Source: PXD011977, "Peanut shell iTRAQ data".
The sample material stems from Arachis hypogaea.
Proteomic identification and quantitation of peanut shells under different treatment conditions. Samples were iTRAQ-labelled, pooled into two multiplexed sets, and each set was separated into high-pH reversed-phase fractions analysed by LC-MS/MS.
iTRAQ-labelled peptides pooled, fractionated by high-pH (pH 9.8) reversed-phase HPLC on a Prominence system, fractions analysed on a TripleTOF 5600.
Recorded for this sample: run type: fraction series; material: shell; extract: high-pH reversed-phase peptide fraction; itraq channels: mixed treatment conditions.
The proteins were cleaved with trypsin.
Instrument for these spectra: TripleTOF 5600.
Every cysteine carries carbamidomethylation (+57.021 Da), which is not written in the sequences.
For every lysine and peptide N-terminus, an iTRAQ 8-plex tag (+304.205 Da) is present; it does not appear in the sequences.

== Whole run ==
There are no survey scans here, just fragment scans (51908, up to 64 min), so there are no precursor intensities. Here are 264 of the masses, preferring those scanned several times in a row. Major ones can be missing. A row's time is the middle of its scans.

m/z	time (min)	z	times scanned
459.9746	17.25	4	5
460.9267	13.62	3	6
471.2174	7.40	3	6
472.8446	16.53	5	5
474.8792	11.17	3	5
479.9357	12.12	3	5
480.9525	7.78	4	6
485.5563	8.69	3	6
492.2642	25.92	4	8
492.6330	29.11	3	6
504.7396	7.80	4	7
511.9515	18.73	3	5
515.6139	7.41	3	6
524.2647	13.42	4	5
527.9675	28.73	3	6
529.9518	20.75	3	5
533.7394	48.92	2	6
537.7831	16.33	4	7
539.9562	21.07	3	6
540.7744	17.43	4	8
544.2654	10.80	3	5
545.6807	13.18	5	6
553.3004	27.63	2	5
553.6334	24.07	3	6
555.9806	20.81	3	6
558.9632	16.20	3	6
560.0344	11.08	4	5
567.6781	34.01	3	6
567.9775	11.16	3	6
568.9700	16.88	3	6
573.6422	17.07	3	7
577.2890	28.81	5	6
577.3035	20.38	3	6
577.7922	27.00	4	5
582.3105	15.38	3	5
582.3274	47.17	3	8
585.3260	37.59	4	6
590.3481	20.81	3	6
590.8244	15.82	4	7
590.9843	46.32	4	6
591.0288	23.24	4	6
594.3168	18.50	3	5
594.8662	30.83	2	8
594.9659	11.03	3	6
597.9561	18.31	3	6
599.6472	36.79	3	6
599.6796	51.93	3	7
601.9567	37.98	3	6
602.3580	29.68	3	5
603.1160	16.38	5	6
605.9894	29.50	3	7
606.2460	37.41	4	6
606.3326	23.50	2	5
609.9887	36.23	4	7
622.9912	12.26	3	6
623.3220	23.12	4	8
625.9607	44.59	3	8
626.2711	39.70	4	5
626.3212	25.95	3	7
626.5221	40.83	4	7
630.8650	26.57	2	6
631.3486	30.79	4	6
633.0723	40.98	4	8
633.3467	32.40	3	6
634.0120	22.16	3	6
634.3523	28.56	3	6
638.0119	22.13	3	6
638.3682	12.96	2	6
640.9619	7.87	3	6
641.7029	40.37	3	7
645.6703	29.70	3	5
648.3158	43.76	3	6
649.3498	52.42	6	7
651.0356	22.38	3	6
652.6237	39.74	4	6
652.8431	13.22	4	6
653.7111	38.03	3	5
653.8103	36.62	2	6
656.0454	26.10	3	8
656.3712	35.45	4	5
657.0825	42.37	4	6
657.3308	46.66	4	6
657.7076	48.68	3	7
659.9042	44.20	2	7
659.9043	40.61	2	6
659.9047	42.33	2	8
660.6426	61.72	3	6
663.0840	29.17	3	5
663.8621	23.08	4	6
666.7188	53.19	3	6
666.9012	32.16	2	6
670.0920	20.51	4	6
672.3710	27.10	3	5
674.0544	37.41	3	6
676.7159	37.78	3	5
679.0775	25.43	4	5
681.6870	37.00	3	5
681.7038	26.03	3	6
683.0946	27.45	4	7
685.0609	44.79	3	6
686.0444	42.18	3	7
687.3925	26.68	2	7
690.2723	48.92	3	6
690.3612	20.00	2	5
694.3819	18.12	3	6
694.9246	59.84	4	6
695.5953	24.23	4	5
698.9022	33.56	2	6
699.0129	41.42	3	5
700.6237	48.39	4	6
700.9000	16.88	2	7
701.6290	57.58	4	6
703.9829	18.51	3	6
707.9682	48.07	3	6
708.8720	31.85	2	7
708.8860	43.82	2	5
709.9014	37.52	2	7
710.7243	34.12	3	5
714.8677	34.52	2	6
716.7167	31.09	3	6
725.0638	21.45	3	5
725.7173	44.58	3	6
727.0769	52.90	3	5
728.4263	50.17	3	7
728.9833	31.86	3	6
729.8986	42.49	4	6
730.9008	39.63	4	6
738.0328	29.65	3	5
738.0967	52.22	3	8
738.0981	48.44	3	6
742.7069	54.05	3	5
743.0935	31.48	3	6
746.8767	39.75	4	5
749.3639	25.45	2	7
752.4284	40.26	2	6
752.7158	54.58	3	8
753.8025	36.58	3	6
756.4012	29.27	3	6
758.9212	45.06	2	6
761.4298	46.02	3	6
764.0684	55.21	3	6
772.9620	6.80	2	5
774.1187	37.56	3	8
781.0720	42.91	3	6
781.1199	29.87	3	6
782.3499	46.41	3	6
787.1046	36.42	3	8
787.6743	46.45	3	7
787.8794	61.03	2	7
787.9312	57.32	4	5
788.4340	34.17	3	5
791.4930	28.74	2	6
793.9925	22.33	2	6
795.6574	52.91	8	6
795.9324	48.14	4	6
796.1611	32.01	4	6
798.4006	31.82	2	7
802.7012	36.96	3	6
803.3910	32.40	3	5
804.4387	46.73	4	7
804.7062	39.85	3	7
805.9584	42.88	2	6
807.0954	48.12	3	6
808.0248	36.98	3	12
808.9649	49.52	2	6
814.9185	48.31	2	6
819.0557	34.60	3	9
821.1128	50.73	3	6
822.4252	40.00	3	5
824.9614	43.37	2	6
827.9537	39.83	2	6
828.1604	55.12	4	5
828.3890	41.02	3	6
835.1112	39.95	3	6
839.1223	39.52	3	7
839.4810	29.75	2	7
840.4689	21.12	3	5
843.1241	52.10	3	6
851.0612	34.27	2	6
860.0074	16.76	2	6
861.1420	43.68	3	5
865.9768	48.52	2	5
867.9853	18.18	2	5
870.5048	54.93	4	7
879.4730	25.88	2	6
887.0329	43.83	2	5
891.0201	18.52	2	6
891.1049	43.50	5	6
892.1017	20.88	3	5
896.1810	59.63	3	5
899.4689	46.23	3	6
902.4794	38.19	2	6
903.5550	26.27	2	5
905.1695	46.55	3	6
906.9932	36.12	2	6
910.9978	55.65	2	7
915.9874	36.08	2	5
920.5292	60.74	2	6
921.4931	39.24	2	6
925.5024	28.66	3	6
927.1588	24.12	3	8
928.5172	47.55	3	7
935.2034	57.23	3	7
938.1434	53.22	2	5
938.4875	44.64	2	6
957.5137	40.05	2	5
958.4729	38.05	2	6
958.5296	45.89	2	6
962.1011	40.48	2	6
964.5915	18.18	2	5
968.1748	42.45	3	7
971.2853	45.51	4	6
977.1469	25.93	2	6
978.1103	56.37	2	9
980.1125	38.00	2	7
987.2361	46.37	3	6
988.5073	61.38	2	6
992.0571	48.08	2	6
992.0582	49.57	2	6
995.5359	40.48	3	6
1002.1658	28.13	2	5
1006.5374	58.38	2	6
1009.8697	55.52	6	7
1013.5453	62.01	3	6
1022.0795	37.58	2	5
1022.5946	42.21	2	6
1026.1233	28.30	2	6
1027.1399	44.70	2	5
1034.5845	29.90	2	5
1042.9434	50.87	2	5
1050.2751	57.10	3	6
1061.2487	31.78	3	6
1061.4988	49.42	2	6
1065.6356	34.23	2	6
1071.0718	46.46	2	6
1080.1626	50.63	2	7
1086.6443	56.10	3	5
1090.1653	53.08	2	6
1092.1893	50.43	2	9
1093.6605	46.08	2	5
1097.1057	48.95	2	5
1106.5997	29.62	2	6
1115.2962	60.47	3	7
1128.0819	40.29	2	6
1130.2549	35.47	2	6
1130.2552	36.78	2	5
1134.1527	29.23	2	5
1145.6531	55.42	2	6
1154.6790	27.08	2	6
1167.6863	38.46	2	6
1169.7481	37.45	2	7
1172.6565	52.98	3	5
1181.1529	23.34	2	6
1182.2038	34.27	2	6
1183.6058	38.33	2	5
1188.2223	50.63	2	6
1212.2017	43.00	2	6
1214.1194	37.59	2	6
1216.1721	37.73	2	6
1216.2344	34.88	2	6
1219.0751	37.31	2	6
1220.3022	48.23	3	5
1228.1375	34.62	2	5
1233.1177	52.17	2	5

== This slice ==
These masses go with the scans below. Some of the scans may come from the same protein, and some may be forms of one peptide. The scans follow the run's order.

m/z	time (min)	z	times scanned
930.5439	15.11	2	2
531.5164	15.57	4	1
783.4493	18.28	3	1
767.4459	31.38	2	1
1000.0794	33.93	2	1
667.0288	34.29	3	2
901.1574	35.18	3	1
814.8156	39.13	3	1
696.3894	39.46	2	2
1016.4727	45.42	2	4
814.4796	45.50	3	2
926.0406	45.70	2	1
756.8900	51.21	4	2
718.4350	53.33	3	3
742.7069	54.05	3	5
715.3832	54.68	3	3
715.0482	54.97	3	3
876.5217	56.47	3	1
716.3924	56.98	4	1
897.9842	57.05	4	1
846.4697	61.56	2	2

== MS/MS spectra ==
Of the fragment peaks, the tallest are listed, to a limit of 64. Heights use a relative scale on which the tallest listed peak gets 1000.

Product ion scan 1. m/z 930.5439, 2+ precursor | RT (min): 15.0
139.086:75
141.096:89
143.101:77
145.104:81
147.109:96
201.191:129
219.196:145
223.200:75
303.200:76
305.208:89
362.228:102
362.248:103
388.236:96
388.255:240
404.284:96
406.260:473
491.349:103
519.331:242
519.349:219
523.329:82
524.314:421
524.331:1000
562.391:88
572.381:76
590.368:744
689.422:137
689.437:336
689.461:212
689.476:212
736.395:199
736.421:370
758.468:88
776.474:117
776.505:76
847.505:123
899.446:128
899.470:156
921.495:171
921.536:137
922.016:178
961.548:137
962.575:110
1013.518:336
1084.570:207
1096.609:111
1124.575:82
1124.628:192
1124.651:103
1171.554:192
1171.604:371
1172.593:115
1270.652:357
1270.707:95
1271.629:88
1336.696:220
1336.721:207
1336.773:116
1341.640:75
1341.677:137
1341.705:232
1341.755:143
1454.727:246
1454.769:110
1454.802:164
Putative peptide: TLGLSGCSSLEK - 45%
Ion assignments:
m/z 406.260: b1
m/z 491.349: a2
m/z 519.349: b2
m/z 689.461: b4
m/z 758.468: b5-H2O
m/z 776.474: b5
m/z 921.536: precursor-H2O^2+
m/z 922.016: precursor-NH3^2+
m/z 1084.570: y7
m/z 1171.604: y8
m/z 1341.705: y10
m/z 1454.769: y11

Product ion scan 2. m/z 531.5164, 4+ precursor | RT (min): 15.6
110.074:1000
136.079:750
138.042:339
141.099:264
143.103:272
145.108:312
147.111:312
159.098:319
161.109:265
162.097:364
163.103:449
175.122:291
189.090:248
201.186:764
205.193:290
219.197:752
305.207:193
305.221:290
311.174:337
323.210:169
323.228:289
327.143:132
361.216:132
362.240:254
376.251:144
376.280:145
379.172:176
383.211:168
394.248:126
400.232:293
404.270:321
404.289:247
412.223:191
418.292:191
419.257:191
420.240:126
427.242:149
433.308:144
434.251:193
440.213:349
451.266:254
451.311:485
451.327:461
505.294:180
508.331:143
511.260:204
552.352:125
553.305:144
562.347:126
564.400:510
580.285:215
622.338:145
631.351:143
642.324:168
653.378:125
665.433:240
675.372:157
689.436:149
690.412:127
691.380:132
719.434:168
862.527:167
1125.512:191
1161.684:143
Putative peptide: unidentified

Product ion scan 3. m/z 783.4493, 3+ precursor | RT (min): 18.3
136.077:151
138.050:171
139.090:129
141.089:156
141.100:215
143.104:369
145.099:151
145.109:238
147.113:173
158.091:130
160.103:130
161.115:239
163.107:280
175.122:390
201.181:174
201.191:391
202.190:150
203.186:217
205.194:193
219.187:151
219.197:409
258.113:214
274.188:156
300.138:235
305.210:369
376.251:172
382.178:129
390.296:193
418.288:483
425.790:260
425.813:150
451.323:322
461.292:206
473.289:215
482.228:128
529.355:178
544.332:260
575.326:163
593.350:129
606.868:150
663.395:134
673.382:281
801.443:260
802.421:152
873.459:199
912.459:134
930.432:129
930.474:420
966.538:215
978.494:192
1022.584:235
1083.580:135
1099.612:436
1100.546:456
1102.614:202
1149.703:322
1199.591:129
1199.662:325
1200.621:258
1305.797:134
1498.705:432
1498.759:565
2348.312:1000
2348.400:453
Putative peptide: IKPSDVGLEQEAQAVR - 90%
Ion assignments:
m/z 158.091: y1-NH3
m/z 175.122: y1
m/z 274.188: y2
m/z 390.296: a1
m/z 473.289: y4
m/z 544.332: y5
m/z 912.459: y8-H2O
m/z 930.474: y8
m/z 1149.703: b5
m/z 1199.662: y11
m/z 1305.797: b7
m/z 1498.759: y14

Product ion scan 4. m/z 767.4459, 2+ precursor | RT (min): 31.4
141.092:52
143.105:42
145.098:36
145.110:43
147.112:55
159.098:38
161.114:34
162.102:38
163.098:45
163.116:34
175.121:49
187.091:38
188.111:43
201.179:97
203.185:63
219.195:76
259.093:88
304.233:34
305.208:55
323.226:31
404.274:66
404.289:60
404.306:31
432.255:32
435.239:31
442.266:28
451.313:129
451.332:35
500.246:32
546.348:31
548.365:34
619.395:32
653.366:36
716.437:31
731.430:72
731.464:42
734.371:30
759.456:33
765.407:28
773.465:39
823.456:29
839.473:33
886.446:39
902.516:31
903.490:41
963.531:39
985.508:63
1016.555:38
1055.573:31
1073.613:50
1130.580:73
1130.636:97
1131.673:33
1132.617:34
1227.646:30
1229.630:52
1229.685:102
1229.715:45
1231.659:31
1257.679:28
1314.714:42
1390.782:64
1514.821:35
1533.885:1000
Putative peptide: VGGLGDVVTGLSR - 90%
Ion assignments:
m/z 175.121: y1
m/z 404.274: b1
m/z 432.255: y4
m/z 731.430: y7
m/z 886.446: y9-NH3
m/z 902.516: b7
m/z 903.490: y9
m/z 1016.555: y10
m/z 1055.573: y11-H2O
m/z 1073.613: y11
m/z 1130.636: y12
m/z 1533.885: precursor

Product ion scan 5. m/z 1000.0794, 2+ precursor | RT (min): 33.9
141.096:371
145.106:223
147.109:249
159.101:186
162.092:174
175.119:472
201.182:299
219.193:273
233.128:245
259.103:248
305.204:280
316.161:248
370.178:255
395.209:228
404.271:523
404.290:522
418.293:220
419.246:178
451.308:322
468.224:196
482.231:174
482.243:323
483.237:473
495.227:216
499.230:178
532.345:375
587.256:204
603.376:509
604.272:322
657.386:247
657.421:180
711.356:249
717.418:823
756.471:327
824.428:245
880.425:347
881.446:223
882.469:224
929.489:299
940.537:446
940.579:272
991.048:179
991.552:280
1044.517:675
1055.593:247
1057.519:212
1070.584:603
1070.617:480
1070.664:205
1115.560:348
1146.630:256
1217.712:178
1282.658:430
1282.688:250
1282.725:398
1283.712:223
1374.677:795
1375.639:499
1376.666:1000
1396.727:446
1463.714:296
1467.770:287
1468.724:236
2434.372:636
Putative peptide: VQANPDQWVAAVQLR - 90%
Ion assignments:
m/z 175.119: y1
m/z 603.376: b3
m/z 717.418: b4
m/z 756.471: y7
m/z 929.489: b6
m/z 991.048: precursor-H2O^2+
m/z 991.552: precursor-H2O^2+ iso1
m/z 1070.617: y9
m/z 1282.688: y11
m/z 1396.727: y12
m/z 1467.770: y13

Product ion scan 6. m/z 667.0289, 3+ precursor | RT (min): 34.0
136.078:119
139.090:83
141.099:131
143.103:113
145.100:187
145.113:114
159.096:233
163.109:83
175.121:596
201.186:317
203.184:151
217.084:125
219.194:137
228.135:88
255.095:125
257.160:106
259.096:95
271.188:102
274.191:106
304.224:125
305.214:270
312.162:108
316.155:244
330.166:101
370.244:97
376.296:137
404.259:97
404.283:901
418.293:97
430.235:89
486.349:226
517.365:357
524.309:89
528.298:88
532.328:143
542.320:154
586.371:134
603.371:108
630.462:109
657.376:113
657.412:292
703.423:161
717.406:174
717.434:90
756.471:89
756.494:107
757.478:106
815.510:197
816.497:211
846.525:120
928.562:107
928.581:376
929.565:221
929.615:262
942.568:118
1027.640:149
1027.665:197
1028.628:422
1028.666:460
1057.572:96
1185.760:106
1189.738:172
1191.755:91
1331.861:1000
Same neutral mass as scan 5, at another charge and at about the same time. The peaks in common include that scan's b3, b4, y1 and y7.
Putative peptide: VQANPDQWVAAVQLR - 99%
Ion assignments:
m/z 159.096: imm W
m/z 175.121: y1
m/z 305.214: cleaved tag
m/z 376.296: a1
m/z 404.283: b1
m/z 586.371: y5
m/z 603.371: b3
m/z 657.412: y6
m/z 717.406: b4
m/z 756.471: y7
m/z 942.568: y8
m/z 1057.572: b7

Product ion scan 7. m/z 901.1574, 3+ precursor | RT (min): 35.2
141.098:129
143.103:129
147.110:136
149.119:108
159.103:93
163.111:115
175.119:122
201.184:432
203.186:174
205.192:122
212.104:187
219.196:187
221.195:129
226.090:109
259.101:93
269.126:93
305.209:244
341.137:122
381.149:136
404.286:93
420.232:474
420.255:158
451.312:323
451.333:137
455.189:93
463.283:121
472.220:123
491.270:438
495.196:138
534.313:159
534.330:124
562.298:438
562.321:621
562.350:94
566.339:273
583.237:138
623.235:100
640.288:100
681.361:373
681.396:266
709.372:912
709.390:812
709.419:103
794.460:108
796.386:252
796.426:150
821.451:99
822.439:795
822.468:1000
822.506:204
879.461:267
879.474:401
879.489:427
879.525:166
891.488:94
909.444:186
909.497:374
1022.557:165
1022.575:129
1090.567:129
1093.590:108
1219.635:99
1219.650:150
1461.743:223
Putative peptide: DAAFIGPNENQFAILDDDK - 99%
Ion assignments:
m/z 269.126: GPN internal
m/z 305.209: cleaved tag
m/z 420.232: b1
m/z 451.312: y1
m/z 455.189: PNEN internal
m/z 463.283: a2
m/z 491.270: b2
m/z 534.313: a3
m/z 562.321: b3
m/z 566.339: y2
m/z 681.361: y3
m/z 709.390: b4
m/z 796.386: y4
m/z 822.468: b5
m/z 879.489: b6
m/z 891.488: y5-H2O
m/z 909.497: y5
m/z 1022.575: y6
m/z 1090.567: b8
m/z 1093.590: y7
m/z 1219.635: b9
m/z 1461.743: b11

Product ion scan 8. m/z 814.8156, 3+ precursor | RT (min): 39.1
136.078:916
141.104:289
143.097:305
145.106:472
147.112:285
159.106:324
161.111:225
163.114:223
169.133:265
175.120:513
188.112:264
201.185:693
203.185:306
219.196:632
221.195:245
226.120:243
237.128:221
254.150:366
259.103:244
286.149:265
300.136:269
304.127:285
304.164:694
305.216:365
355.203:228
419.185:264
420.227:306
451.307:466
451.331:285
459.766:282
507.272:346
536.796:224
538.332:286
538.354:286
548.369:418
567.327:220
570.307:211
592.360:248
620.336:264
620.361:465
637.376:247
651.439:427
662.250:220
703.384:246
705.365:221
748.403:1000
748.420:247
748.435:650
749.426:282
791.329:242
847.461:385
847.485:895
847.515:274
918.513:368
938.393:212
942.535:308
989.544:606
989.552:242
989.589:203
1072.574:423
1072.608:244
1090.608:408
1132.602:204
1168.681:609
Putative peptide: DSLQVAATLAPVGTYLSK - 99%
Ion assignments:
m/z 136.078: imm Y
m/z 254.150: PVG internal
m/z 305.216: cleaved tag
m/z 507.272: b2
m/z 538.354: y2
m/z 592.360: a3
m/z 620.361: b3
m/z 651.439: y3
m/z 748.420: b4
m/z 847.485: b5
m/z 918.513: b6
m/z 989.552: b7
m/z 1072.608: b8-H2O
m/z 1090.608: b8
m/z 1168.681: y8

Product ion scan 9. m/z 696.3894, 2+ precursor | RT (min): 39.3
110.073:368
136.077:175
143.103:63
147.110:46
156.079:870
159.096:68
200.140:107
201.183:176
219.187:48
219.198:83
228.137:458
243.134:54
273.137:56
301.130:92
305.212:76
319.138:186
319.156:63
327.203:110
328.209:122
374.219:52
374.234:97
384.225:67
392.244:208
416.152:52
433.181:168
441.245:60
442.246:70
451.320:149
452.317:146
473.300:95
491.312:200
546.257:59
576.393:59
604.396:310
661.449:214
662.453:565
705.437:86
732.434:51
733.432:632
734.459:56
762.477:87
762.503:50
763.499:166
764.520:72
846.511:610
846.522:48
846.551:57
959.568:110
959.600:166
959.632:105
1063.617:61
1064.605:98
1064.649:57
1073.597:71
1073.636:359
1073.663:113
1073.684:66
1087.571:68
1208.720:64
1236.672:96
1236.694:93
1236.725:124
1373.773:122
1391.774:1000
Putative peptide: SVLELLNYH - 99%
Ion assignments:
m/z 110.073: imm H
m/z 136.077: imm Y
m/z 156.079: y1
m/z 301.130: y2-H2O
m/z 305.212: cleaved tag
m/z 319.138: y2
m/z 392.244: b1
m/z 416.152: y3-NH3
m/z 433.181: y3
m/z 473.300: b2-H2O
m/z 491.312: b2
m/z 546.257: y4
m/z 576.393: a3
m/z 604.396: b3
m/z 733.432: b4
m/z 846.522: b5
m/z 959.600: b6
m/z 1073.663: b7
m/z 1208.720: a8
m/z 1236.725: b8
m/z 1391.774: precursor

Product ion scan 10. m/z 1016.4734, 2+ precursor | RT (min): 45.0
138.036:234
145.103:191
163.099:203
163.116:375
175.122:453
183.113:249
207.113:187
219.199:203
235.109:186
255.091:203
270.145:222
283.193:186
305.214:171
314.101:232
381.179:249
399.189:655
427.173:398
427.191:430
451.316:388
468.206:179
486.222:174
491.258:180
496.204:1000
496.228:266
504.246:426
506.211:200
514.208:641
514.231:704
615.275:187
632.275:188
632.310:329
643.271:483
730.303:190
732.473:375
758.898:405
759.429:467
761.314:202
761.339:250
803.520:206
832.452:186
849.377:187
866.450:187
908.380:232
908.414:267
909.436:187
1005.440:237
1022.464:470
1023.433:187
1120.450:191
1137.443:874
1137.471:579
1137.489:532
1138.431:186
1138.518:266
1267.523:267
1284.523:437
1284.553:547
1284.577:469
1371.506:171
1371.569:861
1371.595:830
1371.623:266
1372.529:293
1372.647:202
Putative peptide: unknown

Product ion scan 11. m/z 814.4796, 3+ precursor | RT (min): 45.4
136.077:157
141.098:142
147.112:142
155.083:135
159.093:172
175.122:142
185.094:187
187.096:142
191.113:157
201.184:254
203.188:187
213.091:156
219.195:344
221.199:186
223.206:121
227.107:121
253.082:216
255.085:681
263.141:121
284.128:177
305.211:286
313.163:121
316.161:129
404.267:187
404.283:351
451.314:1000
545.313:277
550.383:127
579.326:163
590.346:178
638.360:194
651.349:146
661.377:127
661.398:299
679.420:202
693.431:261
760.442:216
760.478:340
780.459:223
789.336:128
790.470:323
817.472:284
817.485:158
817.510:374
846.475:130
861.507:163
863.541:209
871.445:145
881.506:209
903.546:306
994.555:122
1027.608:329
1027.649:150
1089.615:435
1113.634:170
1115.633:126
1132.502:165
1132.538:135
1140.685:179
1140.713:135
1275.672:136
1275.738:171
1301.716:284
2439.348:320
Putative peptide: VWAVGPLLPDPEGLNQK - 99%
Ion assignments:
m/z 159.093: imm W
m/z 305.211: cleaved tag
m/z 404.283: b1
m/z 451.314: y1
m/z 545.313: y7^2+
m/z 651.349: y9^2+
m/z 661.398: b3
m/z 693.431: y3
m/z 760.478: b4
m/z 817.485: b5
m/z 863.541: y5
m/z 1027.608: b7
m/z 1089.615: y7
m/z 1140.713: b8
m/z 1301.716: y9

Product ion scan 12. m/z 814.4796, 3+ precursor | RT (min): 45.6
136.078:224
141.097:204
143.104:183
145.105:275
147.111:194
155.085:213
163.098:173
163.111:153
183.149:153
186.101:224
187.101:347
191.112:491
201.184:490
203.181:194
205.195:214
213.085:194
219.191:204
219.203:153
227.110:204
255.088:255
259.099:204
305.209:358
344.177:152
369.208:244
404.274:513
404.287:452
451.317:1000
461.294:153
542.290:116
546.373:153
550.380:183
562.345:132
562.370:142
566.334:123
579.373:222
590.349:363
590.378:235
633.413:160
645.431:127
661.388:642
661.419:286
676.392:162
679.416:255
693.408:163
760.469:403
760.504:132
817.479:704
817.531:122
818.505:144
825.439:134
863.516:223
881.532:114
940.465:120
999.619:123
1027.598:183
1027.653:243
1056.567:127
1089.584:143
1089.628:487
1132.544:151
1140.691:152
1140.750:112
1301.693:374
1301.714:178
The same precursor as scan 11 and at about the same time. Shared peaks include that scan's b3, b4, b5, b7, b8, y1, y7 and y9.
Putative peptide: VWAVGPLLPDPEGLNQK - 99%
Ion assignments:
m/z 305.209: cleaved tag
m/z 404.287: b1
m/z 451.317: y1
m/z 562.345: y2-NH3
m/z 562.370: a2
m/z 579.373: y2
m/z 590.349: b2
m/z 633.413: a3
m/z 661.388: b3
m/z 676.392: y3-NH3
m/z 693.408: y3
m/z 760.469: b4
m/z 817.479: b5
m/z 863.516: y5
m/z 999.619: a7
m/z 1027.598: b7
m/z 1089.628: y7
m/z 1140.691: b8
m/z 1301.693: y9

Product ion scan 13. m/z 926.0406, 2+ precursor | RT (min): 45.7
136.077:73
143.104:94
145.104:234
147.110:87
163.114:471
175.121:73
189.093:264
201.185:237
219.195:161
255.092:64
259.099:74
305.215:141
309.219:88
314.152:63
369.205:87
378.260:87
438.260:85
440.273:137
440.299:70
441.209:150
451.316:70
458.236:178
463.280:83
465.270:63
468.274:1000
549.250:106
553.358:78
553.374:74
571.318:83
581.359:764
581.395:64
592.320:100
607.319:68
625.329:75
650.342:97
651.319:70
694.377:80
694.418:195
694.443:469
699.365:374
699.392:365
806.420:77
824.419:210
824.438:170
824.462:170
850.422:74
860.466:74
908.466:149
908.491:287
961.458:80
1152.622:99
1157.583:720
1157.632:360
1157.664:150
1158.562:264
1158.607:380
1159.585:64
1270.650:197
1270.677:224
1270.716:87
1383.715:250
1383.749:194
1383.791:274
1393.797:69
Putative peptide: YIIPVFDQLPGER - 99%
Ion assignments:
m/z 136.077: imm Y
m/z 175.121: y1
m/z 440.273: a1
m/z 441.209: y4-NH3
m/z 458.236: y4
m/z 468.274: b1
m/z 553.358: a2
m/z 571.318: y5
m/z 581.359: b2
m/z 694.443: b3
m/z 699.365: y6
m/z 961.458: y8
m/z 1157.583: y10
m/z 1270.677: y11
m/z 1383.749: y12
m/z 1393.797: b9

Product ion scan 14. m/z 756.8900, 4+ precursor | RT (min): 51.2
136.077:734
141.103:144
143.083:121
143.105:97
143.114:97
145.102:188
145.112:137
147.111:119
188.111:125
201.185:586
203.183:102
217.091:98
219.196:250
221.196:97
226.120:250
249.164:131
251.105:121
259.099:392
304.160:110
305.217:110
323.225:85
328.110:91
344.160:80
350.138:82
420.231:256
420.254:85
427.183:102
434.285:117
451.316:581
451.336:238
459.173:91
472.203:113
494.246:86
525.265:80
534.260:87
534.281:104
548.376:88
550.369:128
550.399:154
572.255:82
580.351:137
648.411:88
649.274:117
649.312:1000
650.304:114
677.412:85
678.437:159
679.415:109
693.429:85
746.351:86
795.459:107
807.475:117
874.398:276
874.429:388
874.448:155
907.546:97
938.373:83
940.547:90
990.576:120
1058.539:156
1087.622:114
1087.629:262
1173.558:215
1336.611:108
Putative peptide: N(deam)NDPQLADYIESEFLYEQVK - 85% / NN(deam)DPQLADYIESEFLYEQVK - 10%
Ion assignments (top candidate):
m/z 136.077: imm Y
m/z 420.231: b1
m/z 434.285: y1-NH3
m/z 451.316: y1
m/z 525.265: PQLAD internal
m/z 534.281: b2
m/z 649.312: b3
m/z 678.437: y3
m/z 746.351: b4
m/z 807.475: y4
m/z 874.429: b5
m/z 1058.539: b7
m/z 1173.558: b8
m/z 1336.611: b9

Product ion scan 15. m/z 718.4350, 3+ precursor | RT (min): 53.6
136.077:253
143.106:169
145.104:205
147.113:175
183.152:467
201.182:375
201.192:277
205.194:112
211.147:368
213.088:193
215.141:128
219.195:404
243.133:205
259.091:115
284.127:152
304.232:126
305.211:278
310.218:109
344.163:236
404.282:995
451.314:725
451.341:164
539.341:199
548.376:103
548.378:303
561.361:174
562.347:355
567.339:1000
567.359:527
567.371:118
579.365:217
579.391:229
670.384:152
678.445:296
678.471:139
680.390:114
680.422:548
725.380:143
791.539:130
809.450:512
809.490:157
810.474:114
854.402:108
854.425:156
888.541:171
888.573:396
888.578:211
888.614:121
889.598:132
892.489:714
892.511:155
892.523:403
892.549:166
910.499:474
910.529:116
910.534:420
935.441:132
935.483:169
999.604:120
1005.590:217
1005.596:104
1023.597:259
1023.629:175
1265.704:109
Putative peptide: VYIETILEPLVQK - 99%
Ion assignments:
m/z 136.077: imm Y
m/z 305.211: cleaved tag
m/z 404.282: b1
m/z 451.314: y1
m/z 539.341: a2
m/z 561.361: y2-H2O
m/z 562.347: y2-NH3
m/z 567.339: b2
m/z 579.365: y2
m/z 678.445: y3
m/z 680.422: b3
m/z 791.539: y4
m/z 888.578: y5
m/z 892.511: b5-H2O
m/z 910.529: b5
m/z 999.604: y6-H2O
m/z 1005.590: b6-H2O
m/z 1023.597: b6
m/z 1265.704: b8

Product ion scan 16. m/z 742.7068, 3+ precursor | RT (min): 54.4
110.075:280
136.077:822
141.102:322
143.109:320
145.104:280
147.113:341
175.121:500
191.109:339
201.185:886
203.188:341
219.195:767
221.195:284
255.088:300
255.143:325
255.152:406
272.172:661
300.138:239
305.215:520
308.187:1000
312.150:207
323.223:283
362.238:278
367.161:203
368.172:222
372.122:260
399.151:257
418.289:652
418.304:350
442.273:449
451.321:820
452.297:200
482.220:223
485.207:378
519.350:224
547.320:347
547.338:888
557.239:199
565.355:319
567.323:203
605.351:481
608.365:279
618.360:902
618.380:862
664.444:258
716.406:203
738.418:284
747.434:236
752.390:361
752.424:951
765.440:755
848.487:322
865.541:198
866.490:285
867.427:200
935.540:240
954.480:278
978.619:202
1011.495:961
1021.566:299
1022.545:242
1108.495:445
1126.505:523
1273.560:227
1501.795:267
Putative peptide: LEAFTSFN(deam)GSDFYGLPR - 95%
Ion assignments:
m/z 136.077: imm Y
m/z 175.121: y1
m/z 255.143: y2-NH3
m/z 272.172: y2
m/z 305.215: cleaved tag
m/z 418.304: b1
m/z 442.273: y4
m/z 519.350: a2
m/z 547.338: b2
m/z 605.351: y5
m/z 618.380: b3
m/z 747.434: b4-H2O
m/z 752.424: y6
m/z 765.440: b4
m/z 848.487: b5-H2O
m/z 866.490: b5
m/z 867.427: y7
m/z 954.480: y8
m/z 1011.495: y9
m/z 1108.495: y10-H2O
m/z 1126.505: y10
m/z 1273.560: y11

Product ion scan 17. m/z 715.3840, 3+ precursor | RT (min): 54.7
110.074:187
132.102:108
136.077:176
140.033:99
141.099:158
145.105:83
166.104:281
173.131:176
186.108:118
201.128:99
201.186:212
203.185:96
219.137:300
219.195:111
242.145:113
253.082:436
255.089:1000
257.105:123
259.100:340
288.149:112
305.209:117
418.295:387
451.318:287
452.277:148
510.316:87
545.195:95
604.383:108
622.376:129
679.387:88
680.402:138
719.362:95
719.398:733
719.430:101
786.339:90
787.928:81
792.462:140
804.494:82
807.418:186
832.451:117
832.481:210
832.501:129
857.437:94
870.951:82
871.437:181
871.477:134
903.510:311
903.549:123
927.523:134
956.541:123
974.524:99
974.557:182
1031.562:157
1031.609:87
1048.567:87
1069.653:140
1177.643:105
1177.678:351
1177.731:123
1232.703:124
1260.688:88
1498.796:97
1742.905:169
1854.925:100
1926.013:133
Putative peptide: no reliable match

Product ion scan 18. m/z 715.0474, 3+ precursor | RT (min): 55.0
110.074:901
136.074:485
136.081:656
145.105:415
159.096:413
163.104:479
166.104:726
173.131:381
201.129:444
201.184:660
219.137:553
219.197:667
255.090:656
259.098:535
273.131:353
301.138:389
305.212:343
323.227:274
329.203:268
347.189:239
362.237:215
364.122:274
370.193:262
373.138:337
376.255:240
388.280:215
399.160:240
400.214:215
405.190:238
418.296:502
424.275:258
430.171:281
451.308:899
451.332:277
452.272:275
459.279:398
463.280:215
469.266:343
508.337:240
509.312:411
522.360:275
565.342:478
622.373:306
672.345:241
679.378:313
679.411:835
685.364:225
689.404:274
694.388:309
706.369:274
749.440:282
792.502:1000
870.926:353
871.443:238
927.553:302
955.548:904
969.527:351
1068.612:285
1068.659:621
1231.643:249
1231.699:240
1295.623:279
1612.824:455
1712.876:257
Putative peptide: FGLGLYLYHEDQLASI - 99%
Ion assignments:
m/z 110.074: imm H
m/z 136.074: imm Y
m/z 219.137: y2
m/z 305.212: cleaved tag
m/z 373.138: EDQ internal
m/z 430.171: YHE internal
m/z 452.272: b1
m/z 509.312: b2
m/z 679.411: b4
m/z 792.502: b5
m/z 955.548: b6
m/z 1068.659: b7
m/z 1231.699: b8
m/z 1612.824: b11

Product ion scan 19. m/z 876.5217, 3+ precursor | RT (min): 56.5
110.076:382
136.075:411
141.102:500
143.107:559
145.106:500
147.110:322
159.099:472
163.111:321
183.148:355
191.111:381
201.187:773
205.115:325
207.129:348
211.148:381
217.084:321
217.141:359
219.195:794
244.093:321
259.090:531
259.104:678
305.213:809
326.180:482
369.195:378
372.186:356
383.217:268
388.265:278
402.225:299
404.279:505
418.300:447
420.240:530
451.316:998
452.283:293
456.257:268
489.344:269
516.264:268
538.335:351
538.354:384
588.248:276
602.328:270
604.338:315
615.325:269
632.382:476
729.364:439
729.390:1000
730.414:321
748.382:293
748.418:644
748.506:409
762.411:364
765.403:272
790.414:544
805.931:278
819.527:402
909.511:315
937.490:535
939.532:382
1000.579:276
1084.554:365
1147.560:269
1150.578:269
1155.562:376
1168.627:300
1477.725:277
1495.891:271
Putative peptide: FYNPITDVENLVVAPISK - 90%
Ion assignments:
m/z 136.075: imm Y
m/z 305.213: cleaved tag
m/z 451.316: y1
m/z 452.283: b1
m/z 538.354: y2
m/z 729.390: b3
m/z 819.527: y5
m/z 939.532: b5

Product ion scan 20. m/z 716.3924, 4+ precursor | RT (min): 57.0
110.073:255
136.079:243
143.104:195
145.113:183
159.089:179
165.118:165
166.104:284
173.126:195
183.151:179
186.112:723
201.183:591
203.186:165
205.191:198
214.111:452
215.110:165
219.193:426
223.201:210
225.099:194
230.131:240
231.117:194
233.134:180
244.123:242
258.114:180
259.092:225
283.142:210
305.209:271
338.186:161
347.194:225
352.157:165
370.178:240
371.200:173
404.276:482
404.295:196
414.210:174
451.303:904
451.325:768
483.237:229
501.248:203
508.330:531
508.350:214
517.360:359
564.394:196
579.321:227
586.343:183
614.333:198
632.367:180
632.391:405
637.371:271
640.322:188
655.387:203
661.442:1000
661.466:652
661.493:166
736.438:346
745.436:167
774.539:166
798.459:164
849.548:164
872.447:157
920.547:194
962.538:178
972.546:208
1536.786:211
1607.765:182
Putative peptide: VLDTTGAGDTFTAAFAVALVEGK - 90%
Ion assignments:
m/z 305.209: cleaved tag
m/z 404.276: b1
m/z 451.325: y1
m/z 508.330: y2
m/z 517.360: b2
m/z 632.391: b3
m/z 637.371: y3
m/z 736.438: y4
m/z 849.548: y5
m/z 920.547: y6
m/z 962.538: b7
m/z 1536.786: b13-H2O

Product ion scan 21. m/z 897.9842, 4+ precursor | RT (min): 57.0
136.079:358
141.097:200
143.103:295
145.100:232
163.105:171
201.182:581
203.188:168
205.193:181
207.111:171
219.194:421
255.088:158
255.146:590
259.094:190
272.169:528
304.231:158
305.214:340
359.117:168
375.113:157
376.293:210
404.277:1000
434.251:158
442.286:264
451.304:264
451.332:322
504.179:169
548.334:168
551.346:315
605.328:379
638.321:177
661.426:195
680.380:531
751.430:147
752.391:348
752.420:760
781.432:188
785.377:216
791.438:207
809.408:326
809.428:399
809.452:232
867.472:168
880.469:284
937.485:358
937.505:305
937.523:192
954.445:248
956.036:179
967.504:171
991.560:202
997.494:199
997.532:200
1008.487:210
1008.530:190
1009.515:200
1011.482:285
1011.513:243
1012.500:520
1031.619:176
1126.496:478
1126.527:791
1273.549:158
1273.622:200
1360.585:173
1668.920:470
Compared with scan 16, the neutral mass is about 1362.81 Da heavier. Shared peaks include scan 16's y2, y6 and y9.
Putative peptide: VFEEAGALDKLEAFTSFNGSDFYGLPR - 99%
Ion assignments:
m/z 136.079: imm Y
m/z 255.146: y2-NH3
m/z 272.169: y2
m/z 376.293: a1
m/z 404.277: b1
m/z 551.346: b2
m/z 605.328: y5
m/z 680.380: b3
m/z 752.420: y6
m/z 781.432: a4
m/z 791.438: b4-H2O
m/z 809.428: b4
m/z 880.469: b5
m/z 937.485: b6
m/z 954.445: y8
m/z 956.036: b12^2+
m/z 991.560: b13^2+
m/z 1008.530: b7
m/z 1011.482: y9
m/z 1668.920: b10

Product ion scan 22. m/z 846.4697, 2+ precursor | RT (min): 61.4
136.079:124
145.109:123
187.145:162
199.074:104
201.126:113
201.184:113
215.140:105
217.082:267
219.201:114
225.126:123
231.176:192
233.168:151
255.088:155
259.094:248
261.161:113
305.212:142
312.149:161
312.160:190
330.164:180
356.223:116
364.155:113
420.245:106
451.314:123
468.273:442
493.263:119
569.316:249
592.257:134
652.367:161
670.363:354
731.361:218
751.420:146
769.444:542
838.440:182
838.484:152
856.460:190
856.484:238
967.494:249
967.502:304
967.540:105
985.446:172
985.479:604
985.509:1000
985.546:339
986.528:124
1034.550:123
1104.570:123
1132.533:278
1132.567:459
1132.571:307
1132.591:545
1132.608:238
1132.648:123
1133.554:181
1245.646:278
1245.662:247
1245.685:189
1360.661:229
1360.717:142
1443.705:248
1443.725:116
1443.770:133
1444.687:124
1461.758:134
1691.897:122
Putative peptide: YTTVSEFLDTLV - 99%
Ion assignments:
m/z 136.079: imm Y
m/z 305.212: cleaved tag
m/z 330.164: LDT internal
m/z 468.273: b1
m/z 569.316: b2
m/z 652.367: b3-H2O
m/z 670.363: b3
m/z 751.420: b4-H2O
m/z 769.444: b4
m/z 856.460: b5
m/z 967.502: b6-H2O
m/z 985.509: b6
m/z 1132.591: b7
m/z 1245.662: b8
m/z 1360.717: b9
m/z 1443.725: b10-H2O
m/z 1461.758: b10
m/z 1691.897: precursor

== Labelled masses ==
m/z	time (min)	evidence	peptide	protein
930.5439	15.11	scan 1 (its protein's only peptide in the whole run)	TLGLSGCSSLEK (only a guess)	TIR domain-containing protein (A0A444YZ24), if the peptide is right (rests on one peptide)
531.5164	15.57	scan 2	no label	-
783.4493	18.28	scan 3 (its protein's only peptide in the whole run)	IKPSDVGLEQEAQAVR	cysteine dioxygenase (A0A445BXS6) (rests on one peptide)
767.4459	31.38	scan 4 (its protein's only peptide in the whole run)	VGGLGDVVTGLSR	starch synthase (A0A445DJP3) (rests on one peptide)
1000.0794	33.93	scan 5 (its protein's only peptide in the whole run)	VQANPDQWVAAVQLR	60S ribosomal export protein NMD3 (A0A444ZVS1) (rests on one peptide)
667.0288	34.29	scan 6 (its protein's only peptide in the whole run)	VQANPDQWVAAVQLR	60S ribosomal export protein NMD3 (A0A444ZVS1) (rests on one peptide)
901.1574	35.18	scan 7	DAAFIGPNENQFAILDDDK	Uncharacterized protein (A0A444WSZ1)
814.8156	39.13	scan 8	DSLQVAATLAPVGTYLSK	Uncharacterized protein (A0A444WSZ1)
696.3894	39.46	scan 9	SVLELLNYH	Ribokinase (A0A444Y2Z5)
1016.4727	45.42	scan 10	no label	-
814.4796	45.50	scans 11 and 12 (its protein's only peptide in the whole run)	VWAVGPLLPDPEGLNQK	Glycosyltransferase (A0A445B3T1) (rests on one peptide)
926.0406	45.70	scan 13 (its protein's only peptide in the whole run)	YIIPVFDQLPGER	Apoptosis inhibitor 5 (A0A445DQT5) (rests on one peptide)
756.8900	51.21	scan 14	N(deam)NDPQLADYIESEFLYEQVK (site uncertain)	Ferritin (A0A445AKT4)
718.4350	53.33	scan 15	VYIETILEPLVQK	Dihydroorotase, mitochondrial (A0A445EE54)
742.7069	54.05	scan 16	LEAFTSFN(deam)GSDFYGLPR	Dihydroorotase, mitochondrial (A0A445EE54)
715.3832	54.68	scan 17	no label	-
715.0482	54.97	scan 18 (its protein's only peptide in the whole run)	FGLGLYLYHEDQLASI	DNA repair RAD52-like protein (A0A444WYJ9) (rests on one peptide)
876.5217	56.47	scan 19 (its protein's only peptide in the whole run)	FYNPITDVENLVVAPISK	RNA helicase (A0A445BBR5) (rests on one peptide)
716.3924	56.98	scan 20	VLDTTGAGDTFTAAFAVALVEGK	Ribokinase (A0A444Y2Z5)
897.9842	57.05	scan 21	VFEEAGALDKLEAFTSFNGSDFYGLPR	Dihydroorotase, mitochondrial (A0A445EE54)
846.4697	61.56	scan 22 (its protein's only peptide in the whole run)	YTTVSEFLDTLV	NmrA-like domain-containing protein (A0A445A8N6) (rests on one peptide)

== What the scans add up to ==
- Scans 7 and 8: 2 peptides of Uncharacterized protein (Ahy_Scaffold1g106888, A0A444WSZ1). These scans cover residues 558-576 and 1276-1293 of its 1618 residues.
- Scans 9 and 20: 2 peptides of Ribokinase (Ahy_B08g091990, A0A444Y2Z5). These scans cover residues 357-379 and 410-418 of its 418 residues.
- Scans 15, 16 and 21: 3 peptides of Dihydroorotase, mitochondrial (Ahy_A02g008320, A0A445EE54). These scans cover residues 207-219 and 334-360 of its 401 residues.